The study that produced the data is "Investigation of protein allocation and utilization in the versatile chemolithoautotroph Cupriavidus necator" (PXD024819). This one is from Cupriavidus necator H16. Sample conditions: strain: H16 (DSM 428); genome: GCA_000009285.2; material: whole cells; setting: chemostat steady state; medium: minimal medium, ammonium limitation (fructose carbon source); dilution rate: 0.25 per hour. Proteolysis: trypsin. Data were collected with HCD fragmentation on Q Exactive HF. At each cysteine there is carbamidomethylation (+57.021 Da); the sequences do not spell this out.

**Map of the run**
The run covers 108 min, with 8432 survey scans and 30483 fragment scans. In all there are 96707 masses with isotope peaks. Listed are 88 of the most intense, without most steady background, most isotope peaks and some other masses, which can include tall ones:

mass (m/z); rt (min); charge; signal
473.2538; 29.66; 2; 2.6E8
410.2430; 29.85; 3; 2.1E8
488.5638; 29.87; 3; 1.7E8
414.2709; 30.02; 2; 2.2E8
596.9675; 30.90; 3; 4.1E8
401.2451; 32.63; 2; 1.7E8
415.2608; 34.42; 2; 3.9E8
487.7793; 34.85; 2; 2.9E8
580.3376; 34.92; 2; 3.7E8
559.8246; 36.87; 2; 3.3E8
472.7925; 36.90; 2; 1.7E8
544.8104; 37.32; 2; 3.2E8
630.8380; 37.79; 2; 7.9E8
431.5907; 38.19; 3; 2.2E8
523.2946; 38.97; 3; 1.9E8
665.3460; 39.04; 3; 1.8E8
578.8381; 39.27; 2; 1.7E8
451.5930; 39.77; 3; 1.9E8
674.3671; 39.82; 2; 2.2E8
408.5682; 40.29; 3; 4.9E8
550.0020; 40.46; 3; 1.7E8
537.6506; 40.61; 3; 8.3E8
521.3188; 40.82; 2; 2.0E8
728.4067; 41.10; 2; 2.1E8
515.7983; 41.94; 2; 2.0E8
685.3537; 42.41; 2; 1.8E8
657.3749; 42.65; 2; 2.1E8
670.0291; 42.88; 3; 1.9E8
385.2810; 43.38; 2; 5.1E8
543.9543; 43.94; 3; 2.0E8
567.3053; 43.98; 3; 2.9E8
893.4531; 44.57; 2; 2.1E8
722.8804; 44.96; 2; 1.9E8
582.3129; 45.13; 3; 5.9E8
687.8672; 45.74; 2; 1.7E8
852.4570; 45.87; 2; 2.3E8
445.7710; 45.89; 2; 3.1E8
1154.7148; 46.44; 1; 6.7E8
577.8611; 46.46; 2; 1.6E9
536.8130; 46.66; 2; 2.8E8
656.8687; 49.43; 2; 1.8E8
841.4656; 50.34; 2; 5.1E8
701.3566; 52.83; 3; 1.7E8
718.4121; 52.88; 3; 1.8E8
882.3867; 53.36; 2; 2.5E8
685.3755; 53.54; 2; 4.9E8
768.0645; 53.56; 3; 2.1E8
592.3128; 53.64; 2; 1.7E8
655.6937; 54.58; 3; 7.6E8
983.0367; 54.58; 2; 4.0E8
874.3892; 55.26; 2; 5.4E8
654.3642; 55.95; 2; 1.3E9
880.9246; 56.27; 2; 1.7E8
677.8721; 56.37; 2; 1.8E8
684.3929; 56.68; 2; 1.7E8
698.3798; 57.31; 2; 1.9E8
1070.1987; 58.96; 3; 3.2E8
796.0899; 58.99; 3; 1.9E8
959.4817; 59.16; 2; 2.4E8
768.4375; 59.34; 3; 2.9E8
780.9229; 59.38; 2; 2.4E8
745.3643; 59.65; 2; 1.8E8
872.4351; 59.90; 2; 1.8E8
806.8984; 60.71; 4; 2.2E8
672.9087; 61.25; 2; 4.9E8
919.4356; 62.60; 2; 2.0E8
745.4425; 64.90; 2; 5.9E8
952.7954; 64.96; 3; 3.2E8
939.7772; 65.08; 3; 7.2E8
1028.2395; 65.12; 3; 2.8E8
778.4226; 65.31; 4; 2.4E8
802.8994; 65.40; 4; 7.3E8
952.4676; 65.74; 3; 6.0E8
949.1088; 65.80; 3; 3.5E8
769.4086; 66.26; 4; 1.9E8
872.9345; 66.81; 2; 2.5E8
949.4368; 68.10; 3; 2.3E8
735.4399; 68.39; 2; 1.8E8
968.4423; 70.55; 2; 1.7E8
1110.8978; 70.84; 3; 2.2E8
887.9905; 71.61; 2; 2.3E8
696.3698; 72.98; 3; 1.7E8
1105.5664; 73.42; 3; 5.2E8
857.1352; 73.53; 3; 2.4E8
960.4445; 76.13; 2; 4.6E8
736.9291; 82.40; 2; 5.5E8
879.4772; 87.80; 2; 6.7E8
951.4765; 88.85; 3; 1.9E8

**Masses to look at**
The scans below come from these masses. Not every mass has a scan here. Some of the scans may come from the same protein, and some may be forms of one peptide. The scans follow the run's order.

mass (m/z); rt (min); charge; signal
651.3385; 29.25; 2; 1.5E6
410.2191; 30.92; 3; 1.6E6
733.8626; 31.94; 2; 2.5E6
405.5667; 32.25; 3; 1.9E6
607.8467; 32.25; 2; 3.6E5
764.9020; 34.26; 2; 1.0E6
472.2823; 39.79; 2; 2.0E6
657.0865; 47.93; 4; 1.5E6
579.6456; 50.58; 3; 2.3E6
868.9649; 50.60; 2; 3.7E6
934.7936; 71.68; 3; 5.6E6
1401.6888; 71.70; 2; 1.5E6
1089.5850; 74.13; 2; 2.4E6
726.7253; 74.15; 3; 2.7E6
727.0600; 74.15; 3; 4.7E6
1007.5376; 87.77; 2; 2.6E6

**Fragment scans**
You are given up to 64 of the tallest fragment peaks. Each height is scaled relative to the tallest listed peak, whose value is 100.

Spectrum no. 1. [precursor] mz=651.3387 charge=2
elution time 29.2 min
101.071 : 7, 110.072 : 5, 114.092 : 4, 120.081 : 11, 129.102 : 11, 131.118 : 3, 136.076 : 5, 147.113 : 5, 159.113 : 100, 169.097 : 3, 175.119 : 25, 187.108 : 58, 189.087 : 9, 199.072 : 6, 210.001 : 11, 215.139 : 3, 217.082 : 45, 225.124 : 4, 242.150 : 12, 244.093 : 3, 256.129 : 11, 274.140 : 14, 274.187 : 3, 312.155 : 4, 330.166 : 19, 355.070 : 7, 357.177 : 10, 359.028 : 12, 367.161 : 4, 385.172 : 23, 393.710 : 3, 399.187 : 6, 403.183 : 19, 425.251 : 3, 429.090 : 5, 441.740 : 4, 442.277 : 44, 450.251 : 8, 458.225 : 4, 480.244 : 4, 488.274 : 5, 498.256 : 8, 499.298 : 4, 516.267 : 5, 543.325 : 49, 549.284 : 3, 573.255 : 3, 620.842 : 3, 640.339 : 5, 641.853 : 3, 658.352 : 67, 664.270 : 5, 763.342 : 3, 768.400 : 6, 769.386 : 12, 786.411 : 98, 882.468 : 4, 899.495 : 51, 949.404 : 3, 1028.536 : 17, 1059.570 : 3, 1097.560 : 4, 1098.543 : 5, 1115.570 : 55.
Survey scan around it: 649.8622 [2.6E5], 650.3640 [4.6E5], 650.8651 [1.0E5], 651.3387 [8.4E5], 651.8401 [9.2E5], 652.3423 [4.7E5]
Peak identities: 175.12 -> y1 +R; 274.19 -> y2 +V; 442.28 -> y4 +PA; 543.33 -> y5 +T; 658.35 -> y6 +D; 786.41 -> y7 +Q; 393.71 -> y7^2; 899.50 -> y8 +L; 450.25 -> y8^2; 1028.54 -> y9 +E; 1115.57 -> y10 +S; 187.11 -> b2 +SV; 274.14 -> b3 +S; 403.18 -> b4 +E; 516.27 -> b5 +L; 425.25 -> y4-NH3; 640.34 -> y6-H2O; 768.40 -> y7-H2O; 769.39 -> y7-NH3; 882.47 -> y8-NH3; 441.74 -> y8-NH3^2; 1097.56 -> y10-H2O; 1098.54 -> y10-NH3; 549.28 -> y10-H2O^2; 169.10 -> b2-H2O; 256.13 -> b3-H2O; 385.17 -> b4-H2O; 498.26 -> b5-H2O; 159.11 -> a2; 488.27 -> a5; 189.09 -> internal-SE-CO; 199.07 -> internal-SE-H2O; 217.08 -> internal-SE; 242.15 -> internal-LQ; 244.09 -> internal-QD; 312.16 -> internal-SEL-H2O; 330.17 -> internal-SEL; 357.18 -> internal-LQD; 458.23 -> internal-SELQ; 101.07 -> imm Q
Plausible peptides: {"SVSELQDTPAVR": "99%"}
From: Large ribosomal subunit protein uL30 (rpmD, Q0K637)

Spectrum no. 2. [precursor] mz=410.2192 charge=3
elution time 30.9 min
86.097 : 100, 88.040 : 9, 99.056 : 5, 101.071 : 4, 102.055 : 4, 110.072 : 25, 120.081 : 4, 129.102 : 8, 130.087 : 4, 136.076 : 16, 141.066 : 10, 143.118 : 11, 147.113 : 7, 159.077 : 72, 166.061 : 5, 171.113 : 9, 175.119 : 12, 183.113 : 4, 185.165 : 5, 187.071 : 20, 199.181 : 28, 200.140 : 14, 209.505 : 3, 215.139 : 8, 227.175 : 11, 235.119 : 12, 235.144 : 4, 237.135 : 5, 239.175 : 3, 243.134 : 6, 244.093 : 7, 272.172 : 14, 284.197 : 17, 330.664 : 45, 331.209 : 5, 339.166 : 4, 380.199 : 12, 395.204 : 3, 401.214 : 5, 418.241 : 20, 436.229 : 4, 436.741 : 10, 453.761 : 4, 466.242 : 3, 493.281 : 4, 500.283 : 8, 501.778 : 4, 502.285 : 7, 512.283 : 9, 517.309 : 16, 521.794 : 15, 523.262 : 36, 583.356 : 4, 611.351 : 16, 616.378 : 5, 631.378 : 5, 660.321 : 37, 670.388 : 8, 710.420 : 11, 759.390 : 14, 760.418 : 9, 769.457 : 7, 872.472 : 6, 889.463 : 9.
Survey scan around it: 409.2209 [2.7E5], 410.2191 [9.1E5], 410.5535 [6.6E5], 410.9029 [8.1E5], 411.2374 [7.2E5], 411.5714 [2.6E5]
Peak identities: 175.12 -> y1 +R; 395.20 -> y3 +GY; 466.24 -> y4 +A; 523.26 -> y5 +G; 660.32 -> y6 +H; 330.66 -> y6^2; 759.39 -> y7 +V; 380.20 -> y7^2; 872.47 -> y8 +L; 436.74 -> y8^2; 493.28 -> y9^2 +L; 521.79 -> y10^2 +G; 187.07 -> b2 +DA; 244.09 -> b3 +G; 339.17 -> b4-H2O; 88.04 -> a1; 159.08 -> a2; 143.12 -> internal-GL-CO; 171.11 -> internal-GL; 199.18 -> internal-LL-CO; 227.18 -> internal-LL; 237.14 -> internal-VH; 284.20 -> internal-GLL; 86.10 -> imm L/I; 110.07 -> imm H; 136.08 -> imm Y
Plausible peptides: {"DAGLLVHGAGYR": "99%"}
From: 23S rRNA (uracil(1939)-C(5))-methyltransferase RlmD (rlmD, Q0K956)
Apparently also in the isolation window: NLPHVAVVEPR, charge 3, m/z 410.90; its peaks: 272.17 -> y2; 401.21 -> y3; 500.28 -> y4; 670.39 -> y6; 769.46 -> y7

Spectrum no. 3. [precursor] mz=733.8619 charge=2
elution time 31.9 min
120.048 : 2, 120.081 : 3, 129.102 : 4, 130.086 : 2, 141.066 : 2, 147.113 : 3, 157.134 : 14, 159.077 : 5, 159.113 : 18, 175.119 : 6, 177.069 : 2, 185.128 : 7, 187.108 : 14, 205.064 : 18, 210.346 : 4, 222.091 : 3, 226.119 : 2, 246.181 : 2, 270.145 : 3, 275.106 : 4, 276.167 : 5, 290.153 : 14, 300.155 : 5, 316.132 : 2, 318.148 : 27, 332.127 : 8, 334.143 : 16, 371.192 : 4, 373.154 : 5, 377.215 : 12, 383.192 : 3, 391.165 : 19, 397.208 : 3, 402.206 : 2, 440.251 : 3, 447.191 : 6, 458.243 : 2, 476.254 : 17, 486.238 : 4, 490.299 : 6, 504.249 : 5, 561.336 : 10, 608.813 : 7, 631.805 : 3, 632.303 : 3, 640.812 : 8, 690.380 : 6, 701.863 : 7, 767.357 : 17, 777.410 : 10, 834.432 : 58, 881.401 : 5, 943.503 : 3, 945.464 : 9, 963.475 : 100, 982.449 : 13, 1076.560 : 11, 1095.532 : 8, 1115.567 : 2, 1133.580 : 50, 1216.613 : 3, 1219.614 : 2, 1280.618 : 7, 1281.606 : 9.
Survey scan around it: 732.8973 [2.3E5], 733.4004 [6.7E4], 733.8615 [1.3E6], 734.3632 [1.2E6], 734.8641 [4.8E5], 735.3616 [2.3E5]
Peak identities: 175.12 -> y1 +R; 276.17 -> y2 +T; 377.22 -> y3 +T; 490.30 -> y4 +L; 561.34 -> y5 +A; 690.38 -> y6 +E; 777.41 -> y7 +S; 834.43 -> y8 +G; 963.48 -> y9 +E; 1076.56 -> y10 +I; 1133.58 -> y11 +G; 1280.62 -> y12 +M[Oxidation]; 640.81 -> y12^2; 187.11 -> b2 +SV; 334.14 -> b3 +M[Oxidation]; 391.17 -> b4 +G; 504.25 -> b5 +I; 945.46 -> y9-H2O; 1115.57 -> y11-H2O; 1216.61 -> y12-CH4SO; 608.81 -> y12-CH4SO^2; 631.81 -> y12-H2O^2; 632.30 -> y12-NH3^2; 270.15 -> b3-CH4SO; 316.13 -> b3-H2O; 373.15 -> b4-H2O; 440.25 -> b5-CH4SO; 486.24 -> b5-H2O; 159.11 -> a2; 476.25 -> a5; 701.86 -> prec-CH4SO^2; 157.13 -> internal-AL-CO; 177.07 -> internal-M[Oxidation]G-CO; 185.13 -> internal-AL; 205.06 -> internal-M[Oxidation]G; 300.16 -> internal-GIE; 318.15 -> internal-M[Oxidation]GI; 447.19 -> internal-M[Oxidation]GIE
Plausible peptides: {"SVM[Oxidation]GIEGSEALTTR": "99%"}
From: 23S rRNA (uracil(1939)-C(5))-methyltransferase RlmD (rlmD, Q0K956)

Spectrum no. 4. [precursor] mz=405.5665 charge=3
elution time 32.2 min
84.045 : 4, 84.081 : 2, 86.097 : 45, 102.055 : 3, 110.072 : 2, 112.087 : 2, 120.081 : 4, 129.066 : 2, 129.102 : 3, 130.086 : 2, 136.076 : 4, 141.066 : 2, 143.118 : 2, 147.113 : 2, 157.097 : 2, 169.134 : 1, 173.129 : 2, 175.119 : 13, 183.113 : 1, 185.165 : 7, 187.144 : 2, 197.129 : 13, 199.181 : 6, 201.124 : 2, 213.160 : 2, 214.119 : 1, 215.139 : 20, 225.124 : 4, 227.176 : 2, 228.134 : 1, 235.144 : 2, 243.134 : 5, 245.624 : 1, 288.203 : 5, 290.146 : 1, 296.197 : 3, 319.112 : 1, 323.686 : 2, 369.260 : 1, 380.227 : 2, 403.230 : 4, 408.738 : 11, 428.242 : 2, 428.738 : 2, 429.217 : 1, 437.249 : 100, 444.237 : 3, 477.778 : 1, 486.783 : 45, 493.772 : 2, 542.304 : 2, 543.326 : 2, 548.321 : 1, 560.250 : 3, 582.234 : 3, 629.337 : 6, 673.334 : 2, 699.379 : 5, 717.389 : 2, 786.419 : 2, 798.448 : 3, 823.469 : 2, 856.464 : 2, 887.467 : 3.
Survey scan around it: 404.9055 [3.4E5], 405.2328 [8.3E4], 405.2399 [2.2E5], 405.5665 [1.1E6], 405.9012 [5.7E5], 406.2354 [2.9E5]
Peak identities: 175.12 -> y1 +R; 290.15 -> y2 +D; 323.69 -> y5^2 +SIR; 380.23 -> y6^2 +L; 408.74 -> y7^2 +G; 437.25 -> y8^2 +G; 486.78 -> y9^2 +V; 543.33 -> y10^2 +L; 243.13 -> b2 +EL; 429.22 -> y3-NH3; 542.30 -> y4-NH3; 629.34 -> y5-NH3; 856.46 -> y8-NH3; 428.74 -> y8-NH3^2; 477.78 -> y9-H2O^2; 225.12 -> b2-H2O; 102.06 -> a1; 215.14 -> a2; 129.10 -> internal-VG-CO; 157.10 -> internal-VG; 173.13 -> internal-LS-CO; 183.11 -> internal-LS-H2O; 185.17 -> internal-LV-CO; 201.12 -> internal-LS; 213.16 -> internal-LV; 214.12 -> internal-VGG; 228.13 -> internal-GGL; 84.05 -> imm E-H2O; 86.10 -> imm L/I; 112.09 -> imm R-NH3
Plausible peptides: {"ELVGGLSIRDR": "99%"}
From: 23S rRNA (uracil(1939)-C(5))-methyltransferase RlmD (rlmD, Q0K956)
Apparently also in the isolation window: ILVTLLHEM[Oxidation]K, charge 3, m/z 404.91; its peaks: 147.11 -> y1; 227.18 -> b2; 560.25 -> y4; 673.33 -> y5; 786.42 -> y6; 887.47 -> y7

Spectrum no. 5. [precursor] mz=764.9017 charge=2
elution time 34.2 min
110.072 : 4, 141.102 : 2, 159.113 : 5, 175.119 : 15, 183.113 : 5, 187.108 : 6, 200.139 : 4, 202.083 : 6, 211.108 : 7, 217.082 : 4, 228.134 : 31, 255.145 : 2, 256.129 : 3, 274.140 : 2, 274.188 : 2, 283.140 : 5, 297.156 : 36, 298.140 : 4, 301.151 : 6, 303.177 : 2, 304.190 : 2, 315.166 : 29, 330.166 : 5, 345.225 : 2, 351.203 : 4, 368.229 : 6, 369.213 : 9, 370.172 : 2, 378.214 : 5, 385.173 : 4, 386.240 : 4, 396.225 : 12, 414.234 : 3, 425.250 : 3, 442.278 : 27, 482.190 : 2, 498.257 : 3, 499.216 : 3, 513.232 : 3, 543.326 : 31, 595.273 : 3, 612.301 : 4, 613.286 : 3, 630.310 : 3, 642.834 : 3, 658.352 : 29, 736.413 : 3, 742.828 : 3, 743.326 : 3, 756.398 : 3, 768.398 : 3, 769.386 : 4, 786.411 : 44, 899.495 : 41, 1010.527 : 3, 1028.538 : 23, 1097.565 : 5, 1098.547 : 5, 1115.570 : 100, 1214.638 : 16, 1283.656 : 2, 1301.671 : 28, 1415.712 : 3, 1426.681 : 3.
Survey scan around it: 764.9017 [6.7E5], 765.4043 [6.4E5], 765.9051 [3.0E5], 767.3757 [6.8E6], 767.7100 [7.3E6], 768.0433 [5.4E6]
Relative to scan 1, the neutral mass is about 227.13 Da heavier. The peaks in common include scan 1's y2, y4, y5, y6, y7, y8, y9 and y10. Shifted by that mass: that scan's b2 to 414.23 (b4 here), b4 to 630.31 (b6 here).
Peak identities: 175.12 -> y1 +R; 274.19 -> y2 +V; 345.23 -> y3 +A; 442.28 -> y4 +P; 543.33 -> y5 +T; 658.35 -> y6 +D; 786.41 -> y7 +Q; 899.50 -> y8 +L; 1028.54 -> y9 +E; 1115.57 -> y10 +S; 1214.64 -> y11 +V; 1301.67 -> y12 +S; 1415.71 -> y13 +N; 228.13 -> b2 +IN; 315.17 -> b3 +S; 414.23 -> b4 +V; 630.31 -> b6 +SE; 425.25 -> y4-NH3; 768.40 -> y7-H2O; 769.39 -> y7-NH3; 1010.53 -> y9-H2O; 1097.57 -> y10-H2O; 1098.55 -> y10-NH3; 1283.66 -> y12-H2O; 211.11 -> b2-NH3; 297.16 -> b3-H2O; 298.14 -> b3-NH3; 396.23 -> b4-H2O; 612.30 -> b6-H2O; 613.29 -> b6-NH3; 200.14 -> a2; 386.24 -> a4; 159.11 -> internal-SV-CO; 187.11 -> internal-SV; 202.08 -> internal-NS; 217.08 -> internal-SE; 256.13 -> internal-SVS-H2O; 274.14 -> internal-SVS; 283.14 -> internal-NSV-H2O; 301.15 -> internal-NSV; 330.17 -> internal-SEL; 369.21 -> internal-TPAV; 385.17 -> internal-DTPA
Plausible peptides: {"INSVSELQDTPAVR": "99%"}
From: Large ribosomal subunit protein uL30 (rpmD, Q0K637)

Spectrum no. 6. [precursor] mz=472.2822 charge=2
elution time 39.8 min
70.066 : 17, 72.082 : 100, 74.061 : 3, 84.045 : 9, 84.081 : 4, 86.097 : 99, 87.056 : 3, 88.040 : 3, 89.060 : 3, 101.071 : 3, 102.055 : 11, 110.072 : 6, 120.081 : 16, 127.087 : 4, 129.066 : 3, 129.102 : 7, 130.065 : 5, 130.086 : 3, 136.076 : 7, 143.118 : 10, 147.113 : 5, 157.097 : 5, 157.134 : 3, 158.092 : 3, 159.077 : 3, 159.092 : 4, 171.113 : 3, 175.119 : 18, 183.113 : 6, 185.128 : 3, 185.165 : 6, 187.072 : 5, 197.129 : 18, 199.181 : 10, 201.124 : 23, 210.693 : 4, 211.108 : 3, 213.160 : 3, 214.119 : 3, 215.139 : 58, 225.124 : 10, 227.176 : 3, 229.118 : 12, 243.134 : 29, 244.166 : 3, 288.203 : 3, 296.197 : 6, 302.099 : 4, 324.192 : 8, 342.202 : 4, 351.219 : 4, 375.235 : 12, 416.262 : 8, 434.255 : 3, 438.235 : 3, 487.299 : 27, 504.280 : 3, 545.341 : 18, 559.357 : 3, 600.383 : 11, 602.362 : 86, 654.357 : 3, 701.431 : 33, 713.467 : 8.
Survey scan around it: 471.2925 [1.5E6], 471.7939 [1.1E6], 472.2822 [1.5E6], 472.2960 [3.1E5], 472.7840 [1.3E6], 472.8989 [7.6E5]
Against scan 4, this peptide measures about 271.13 Da lighter. Shared peaks include scan 4's b2 and y1. Moved by the same mass, divided by the ion's charge: scan 4's y9^2 to 351.22 (y7^2 here).
Peak identities: 175.12 -> y1 +R; 288.20 -> y2 +I; 375.24 -> y3 +S; 545.34 -> y5 +GL; 602.36 -> y6 +G; 701.43 -> y7 +V; 351.22 -> y7^2; 243.13 -> b2 +EL; 342.20 -> b3 +V; 158.09 -> y1-NH3; 225.12 -> b2-H2O; 324.19 -> b3-H2O; 438.24 -> b5-H2O; 102.06 -> a1; 215.14 -> a2; 129.10 -> internal-VG-CO; 143.12 -> internal-GL-CO; 157.10 -> internal-VG; 171.11 -> internal-GL; 183.11 -> internal-LS-H2O; 185.17 -> internal-LV-CO; 201.12 -> internal-LS; 213.16 -> internal-LV; 214.12 -> internal-VGG; 72.08 -> imm V; 84.05 -> imm E-H2O; 86.10 -> imm L/I
Plausible peptides: {"ELVGGLSIR": "90%"}
From: 23S rRNA (uracil(1939)-C(5))-methyltransferase RlmD (rlmD, Q0K956)
Apparently also in the isolation window: EVLIALQR, charge 2, m/z 471.29; its peaks: 229.12 -> b2; 416.26 -> y3; 487.30 -> y4; 600.38 -> y5; 713.47 -> y6

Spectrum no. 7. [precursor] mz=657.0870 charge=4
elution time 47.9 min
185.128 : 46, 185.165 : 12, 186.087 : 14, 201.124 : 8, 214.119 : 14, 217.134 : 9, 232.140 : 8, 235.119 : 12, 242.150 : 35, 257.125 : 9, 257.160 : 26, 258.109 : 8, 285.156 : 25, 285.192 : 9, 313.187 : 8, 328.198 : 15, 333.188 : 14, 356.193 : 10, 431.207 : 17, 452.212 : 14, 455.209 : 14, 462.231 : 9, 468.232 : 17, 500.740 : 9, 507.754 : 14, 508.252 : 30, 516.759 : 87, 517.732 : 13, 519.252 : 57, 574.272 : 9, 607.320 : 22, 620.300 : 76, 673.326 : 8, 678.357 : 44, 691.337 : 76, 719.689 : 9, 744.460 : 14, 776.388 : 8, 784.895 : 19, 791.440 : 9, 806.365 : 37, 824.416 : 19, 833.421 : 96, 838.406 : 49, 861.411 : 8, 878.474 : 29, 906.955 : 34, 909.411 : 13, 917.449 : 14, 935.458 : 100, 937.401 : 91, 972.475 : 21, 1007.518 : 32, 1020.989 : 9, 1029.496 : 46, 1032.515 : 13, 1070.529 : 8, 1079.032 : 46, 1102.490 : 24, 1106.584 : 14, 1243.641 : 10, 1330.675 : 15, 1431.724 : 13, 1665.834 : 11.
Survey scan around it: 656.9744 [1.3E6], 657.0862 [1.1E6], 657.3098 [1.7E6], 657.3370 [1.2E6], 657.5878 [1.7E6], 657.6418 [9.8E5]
Peak identities: 232.14 -> y2 +RG; 508.25 -> y4 +FE; 607.32 -> y5 +V; 678.36 -> y6 +A; 791.44 -> y7 +I; 878.47 -> y8 +S; 1007.52 -> y9 +E; 1106.58 -> y10 +V; 1243.64 -> y11 +H; 1330.68 -> y12 +S; 1431.72 -> y13 +T; 784.90 -> y14^2 +H; 1665.83 -> y15 +P; 833.42 -> y15^2; 906.96 -> y16^2 +F; 972.48 -> y17^2 +M; 1029.50 -> y18^2 +N; 1079.03 -> y19^2 +V; 719.69 -> y19^3; 185.13 -> b2 +LA; 242.15 -> b3 +G; 313.19 -> b4 +A; 776.39 -> y14-NH3^2; 824.42 -> y15-H2O^2; 1020.99 -> y18-NH3^2; 285.19 -> a4; 186.09 -> internal-GAG; 257.13 -> internal-AGAG; 285.16 -> internal-GAGV
Plausible peptides: {"LAGAGVVNMFPHTSHVESIAVFERG": "99%"}
From: 23S rRNA (uracil(1939)-C(5))-methyltransferase RlmD (rlmD, Q0K956)

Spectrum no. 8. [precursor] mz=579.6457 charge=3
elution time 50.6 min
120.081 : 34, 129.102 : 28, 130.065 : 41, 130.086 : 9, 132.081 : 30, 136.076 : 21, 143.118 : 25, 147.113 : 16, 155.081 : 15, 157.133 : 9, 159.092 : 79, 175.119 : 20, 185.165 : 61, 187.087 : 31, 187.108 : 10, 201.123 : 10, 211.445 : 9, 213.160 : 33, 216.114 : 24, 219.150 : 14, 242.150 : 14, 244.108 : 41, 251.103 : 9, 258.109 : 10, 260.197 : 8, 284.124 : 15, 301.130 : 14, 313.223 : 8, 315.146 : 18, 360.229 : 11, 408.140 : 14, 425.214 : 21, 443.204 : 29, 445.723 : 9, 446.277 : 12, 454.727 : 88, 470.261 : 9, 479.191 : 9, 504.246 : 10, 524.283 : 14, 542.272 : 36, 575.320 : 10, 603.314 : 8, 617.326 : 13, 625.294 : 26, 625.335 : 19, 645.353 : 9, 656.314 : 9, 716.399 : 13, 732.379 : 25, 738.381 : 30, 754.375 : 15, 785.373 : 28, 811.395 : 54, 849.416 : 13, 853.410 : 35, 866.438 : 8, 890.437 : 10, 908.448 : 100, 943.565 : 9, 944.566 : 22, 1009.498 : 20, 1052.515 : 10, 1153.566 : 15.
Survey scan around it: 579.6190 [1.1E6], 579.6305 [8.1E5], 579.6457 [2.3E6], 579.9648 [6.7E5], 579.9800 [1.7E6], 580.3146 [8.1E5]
Peak identities: 175.12 -> y1 +R; 425.21 -> y3 +SY; 524.28 -> y4 +V; 625.34 -> y5 +T; 754.38 -> y6 +E; 811.40 -> y7 +G; 908.45 -> y8 +P; 454.73 -> y8^2; 213.16 -> b2 +VI; 360.23 -> b3 +F; 716.40 -> b7; 890.44 -> y8-H2O; 445.72 -> y8-H2O^2; 185.17 -> a2; 242.15 -> internal-GAL; 258.11 -> internal-EGA; 284.12 -> internal-PGE; 120.08 -> imm F; 136.08 -> imm Y
Plausible peptides: {"VIFVEGALPGETVSYR": "99%"}
From: 23S rRNA (uracil(1939)-C(5))-methyltransferase RlmD (rlmD, Q0K956)
Apparently also in the isolation window: GWALGVTWQLPEHDK, charge 3, m/z 579.63; its peaks: 147.11 -> y1; 244.11 -> b2; 315.15 -> b3; 625.29 -> y5; 738.38 -> y6; 866.44 -> y7; 1052.52 -> y8; 1153.57 -> y9

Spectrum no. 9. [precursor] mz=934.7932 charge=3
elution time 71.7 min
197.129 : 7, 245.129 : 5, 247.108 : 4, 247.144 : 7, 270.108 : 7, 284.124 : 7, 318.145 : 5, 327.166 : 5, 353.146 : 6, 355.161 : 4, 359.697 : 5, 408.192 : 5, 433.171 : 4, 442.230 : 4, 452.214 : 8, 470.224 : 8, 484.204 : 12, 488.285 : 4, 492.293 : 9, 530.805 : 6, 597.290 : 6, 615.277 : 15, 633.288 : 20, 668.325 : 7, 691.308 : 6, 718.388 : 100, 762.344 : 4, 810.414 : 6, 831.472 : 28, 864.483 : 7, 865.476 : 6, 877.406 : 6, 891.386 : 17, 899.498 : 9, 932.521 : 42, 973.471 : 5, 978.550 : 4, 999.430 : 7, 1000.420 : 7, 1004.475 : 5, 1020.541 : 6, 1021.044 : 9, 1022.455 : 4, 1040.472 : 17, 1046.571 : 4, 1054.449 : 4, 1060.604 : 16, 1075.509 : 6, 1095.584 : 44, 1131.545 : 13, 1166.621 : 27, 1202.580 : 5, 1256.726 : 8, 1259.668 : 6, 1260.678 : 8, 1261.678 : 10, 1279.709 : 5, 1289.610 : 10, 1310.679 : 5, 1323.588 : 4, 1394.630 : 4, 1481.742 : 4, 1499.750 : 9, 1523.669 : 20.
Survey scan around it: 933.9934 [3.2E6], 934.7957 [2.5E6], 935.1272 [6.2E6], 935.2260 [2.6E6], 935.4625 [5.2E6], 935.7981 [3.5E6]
Peak identities: 492.29 -> y4; 718.39 -> y6 +PE; 359.70 -> y6^2; 831.47 -> y7 +L; 932.52 -> y8 +T; 1095.58 -> y9 +Y; 1166.62 -> y10 +A; 1279.71 -> y11 +L; 270.11 -> b3 +GPD; 470.22 -> b5 +TV; 633.29 -> b6 +Y; 877.41 -> b8 +PF; 1040.47 -> b9 +Y; 1323.59 -> b12 +PAD; 1394.63 -> b13 +A; 1523.67 -> b14 +E; 353.15 -> b4-H2O; 452.21 -> b5-H2O; 615.28 -> b6-H2O; 1022.46 -> b9-H2O; 442.23 -> a5; 245.13 -> internal-PF; 284.12 -> internal-PAD; 355.16 -> internal-PADA; 408.19 -> internal-YPF; 484.20 -> internal-PADAE; 597.29 -> internal-PADAEL; 691.31 -> internal-PFYPAD
Plausible peptides: {"GPDTVYPFYPADAELAYTLPEFGIR": "99%"}
From: 23S rRNA (uracil(1939)-C(5))-methyltransferase RlmD (rlmD, Q0K956)

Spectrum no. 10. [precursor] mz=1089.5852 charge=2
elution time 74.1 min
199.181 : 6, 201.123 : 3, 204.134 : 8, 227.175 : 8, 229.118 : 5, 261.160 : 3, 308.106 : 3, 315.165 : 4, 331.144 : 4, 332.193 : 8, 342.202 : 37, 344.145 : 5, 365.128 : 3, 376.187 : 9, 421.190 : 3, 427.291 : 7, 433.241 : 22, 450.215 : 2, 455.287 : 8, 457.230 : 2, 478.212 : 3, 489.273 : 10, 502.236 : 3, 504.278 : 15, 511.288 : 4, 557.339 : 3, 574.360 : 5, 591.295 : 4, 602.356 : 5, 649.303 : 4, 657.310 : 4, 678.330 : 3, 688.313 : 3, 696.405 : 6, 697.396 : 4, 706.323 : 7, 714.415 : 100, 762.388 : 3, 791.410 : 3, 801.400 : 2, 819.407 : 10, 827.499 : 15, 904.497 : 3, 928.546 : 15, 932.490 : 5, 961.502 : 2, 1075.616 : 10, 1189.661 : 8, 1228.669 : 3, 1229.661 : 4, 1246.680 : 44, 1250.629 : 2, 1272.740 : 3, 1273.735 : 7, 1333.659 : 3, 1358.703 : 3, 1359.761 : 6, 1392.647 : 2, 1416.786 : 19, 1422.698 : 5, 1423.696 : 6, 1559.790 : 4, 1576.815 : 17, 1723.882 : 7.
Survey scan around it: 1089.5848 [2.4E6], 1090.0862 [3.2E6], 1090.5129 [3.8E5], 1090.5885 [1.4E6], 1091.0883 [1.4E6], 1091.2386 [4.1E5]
Peak identities: 204.13 -> y2 +GK; 332.19 -> y3 +Q; 433.24 -> y4 +T; 504.28 -> y5 +A; 714.42 -> y7 +PL; 827.50 -> y8 +L; 928.55 -> y9 +T; 1075.62 -> y10 +F; 1189.66 -> y11 +N; 1246.68 -> y12 +G; 1359.76 -> y13 +I; 1416.79 -> y14 +G; 1576.82 -> y15 +C; 1723.88 -> y16 +F; 227.18 -> b2 +LL; 342.20 -> b3 +D; 455.29 -> b4 +L; 602.36 -> b5 +F; 762.39 -> b6 +C; 819.41 -> b7 +G; 932.49 -> b8 +I; 1250.63 -> b11 +GNF; 315.17 -> y3-NH3; 696.41 -> y7-H2O; 1228.67 -> y12-H2O; 1229.66 -> y12-NH3; 1559.79 -> y15-NH3; 801.40 -> b7-H2O; 1333.66 -> b12-H2O; 199.18 -> a2; 427.29 -> a4; 574.36 -> a5; 791.41 -> a7; 904.50 -> a8; 201.12 -> internal-LD-CO; 229.12 -> internal-LD; 261.16 -> internal-LF; 308.11 -> internal-FC; 331.14 -> internal-CGI; 365.13 -> internal-FCG; 376.19 -> internal-DLF; 421.19 -> internal-LFC; 478.21 -> internal-LFCG; 489.27 -> internal-LDLF; 511.29 -> internal-PLATQ
Plausible peptides: {"LLDLFCGIGNFTLPLATQGK": "99%"}
From: 23S rRNA (uracil(1939)-C(5))-methyltransferase RlmD (rlmD, Q0K956)

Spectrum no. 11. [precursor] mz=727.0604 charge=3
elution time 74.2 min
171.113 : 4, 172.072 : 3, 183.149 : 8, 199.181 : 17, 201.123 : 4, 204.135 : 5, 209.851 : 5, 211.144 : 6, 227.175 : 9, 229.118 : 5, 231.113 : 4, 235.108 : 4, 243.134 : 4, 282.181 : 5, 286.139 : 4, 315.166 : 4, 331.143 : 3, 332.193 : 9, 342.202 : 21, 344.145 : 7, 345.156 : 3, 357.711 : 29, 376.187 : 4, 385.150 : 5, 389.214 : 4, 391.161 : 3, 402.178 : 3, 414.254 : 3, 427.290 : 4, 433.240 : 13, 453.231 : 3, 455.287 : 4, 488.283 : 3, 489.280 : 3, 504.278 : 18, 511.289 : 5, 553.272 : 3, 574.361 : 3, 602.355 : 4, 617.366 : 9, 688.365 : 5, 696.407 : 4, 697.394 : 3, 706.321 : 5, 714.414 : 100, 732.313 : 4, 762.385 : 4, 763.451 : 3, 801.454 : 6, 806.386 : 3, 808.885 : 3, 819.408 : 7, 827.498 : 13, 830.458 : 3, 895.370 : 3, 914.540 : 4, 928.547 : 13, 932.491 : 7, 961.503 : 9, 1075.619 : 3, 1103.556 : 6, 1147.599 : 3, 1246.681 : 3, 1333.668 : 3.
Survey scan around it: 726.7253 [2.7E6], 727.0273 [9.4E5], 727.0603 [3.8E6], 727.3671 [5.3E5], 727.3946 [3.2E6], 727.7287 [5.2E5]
Peak identities: 204.14 -> y2 +GK; 332.19 -> y3 +Q; 433.24 -> y4 +T; 504.28 -> y5 +A; 617.37 -> y6 +L; 714.41 -> y7 +P; 357.71 -> y7^2; 827.50 -> y8 +L; 414.25 -> y8^2; 928.55 -> y9 +T; 1075.62 -> y10 +F; 1246.68 -> y12 +GN; 227.18 -> b2 +LL; 342.20 -> b3 +D; 455.29 -> b4 +L; 602.36 -> b5 +F; 762.39 -> b6 +C; 819.41 -> b7 +G; 932.49 -> b8 +I; 1103.56 -> b10 +GN; 315.17 -> y3-NH3; 696.41 -> y7-H2O; 697.39 -> y7-NH3; 1333.67 -> b12-H2O; 199.18 -> a2; 427.29 -> a4; 574.36 -> a5; 171.11 -> internal-GI; 172.07 -> internal-GN; 183.15 -> internal-LP-CO; 201.12 -> internal-LD-CO; 211.14 -> internal-LP; 229.12 -> internal-LD; 282.18 -> internal-PLA; 331.14 -> internal-CGI; 376.19 -> internal-DLF; 511.29 -> internal-PLATQ
Plausible peptides: {"LLDLFCGIGNFTLPLATQGK at M+1": "99%"}
From: 23S rRNA (uracil(1939)-C(5))-methyltransferase RlmD (rlmD, Q0K956)

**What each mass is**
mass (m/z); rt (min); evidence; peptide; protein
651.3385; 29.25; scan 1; SVSELQDTPAVR; rpmD
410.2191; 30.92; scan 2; DAGLLVHGAGYR; rlmD
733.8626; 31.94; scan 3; SVM[Oxidation]GIEGSEALTTR; rlmD
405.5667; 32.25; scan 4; ELVGGLSIRDR; rlmD
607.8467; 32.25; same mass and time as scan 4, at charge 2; ELVGGLSIRDR; rlmD
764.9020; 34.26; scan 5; INSVSELQDTPAVR; rpmD
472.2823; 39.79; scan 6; ELVGGLSIR; rlmD
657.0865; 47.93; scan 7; LAGAGVVNMFPHTSHVESIAVFERG; rlmD
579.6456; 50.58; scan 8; VIFVEGALPGETVSYR; rlmD
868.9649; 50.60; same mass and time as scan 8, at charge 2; VIFVEGALPGETVSYR; rlmD
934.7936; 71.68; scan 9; GPDTVYPFYPADAELAYTLPEFGIR; rlmD
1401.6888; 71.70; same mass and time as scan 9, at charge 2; GPDTVYPFYPADAELAYTLPEFGIR; rlmD
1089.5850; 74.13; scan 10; LLDLFCGIGNFTLPLATQGK; rlmD
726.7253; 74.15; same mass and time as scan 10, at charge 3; LLDLFCGIGNFTLPLATQGK; rlmD
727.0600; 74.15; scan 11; LLDLFCGIGNFTLPLATQGK at M+1; rlmD
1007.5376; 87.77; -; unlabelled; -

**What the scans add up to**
- Scans 1 and 5: 2 peptides of Large ribosomal subunit protein uL30 (rpmD, Q0K637). These scans cover residues 33-46 of its 60 residues.
- Scans 2, 3, 4, 6, 7, 8, 9, 10 and 11: 8 peptides of 23S rRNA (uracil(1939)-C(5))-methyltransferase RlmD (rlmD, Q0K956). These scans cover residues 26-41, 173-183, 231-255, 290-323 and 405-441 of its 441 residues.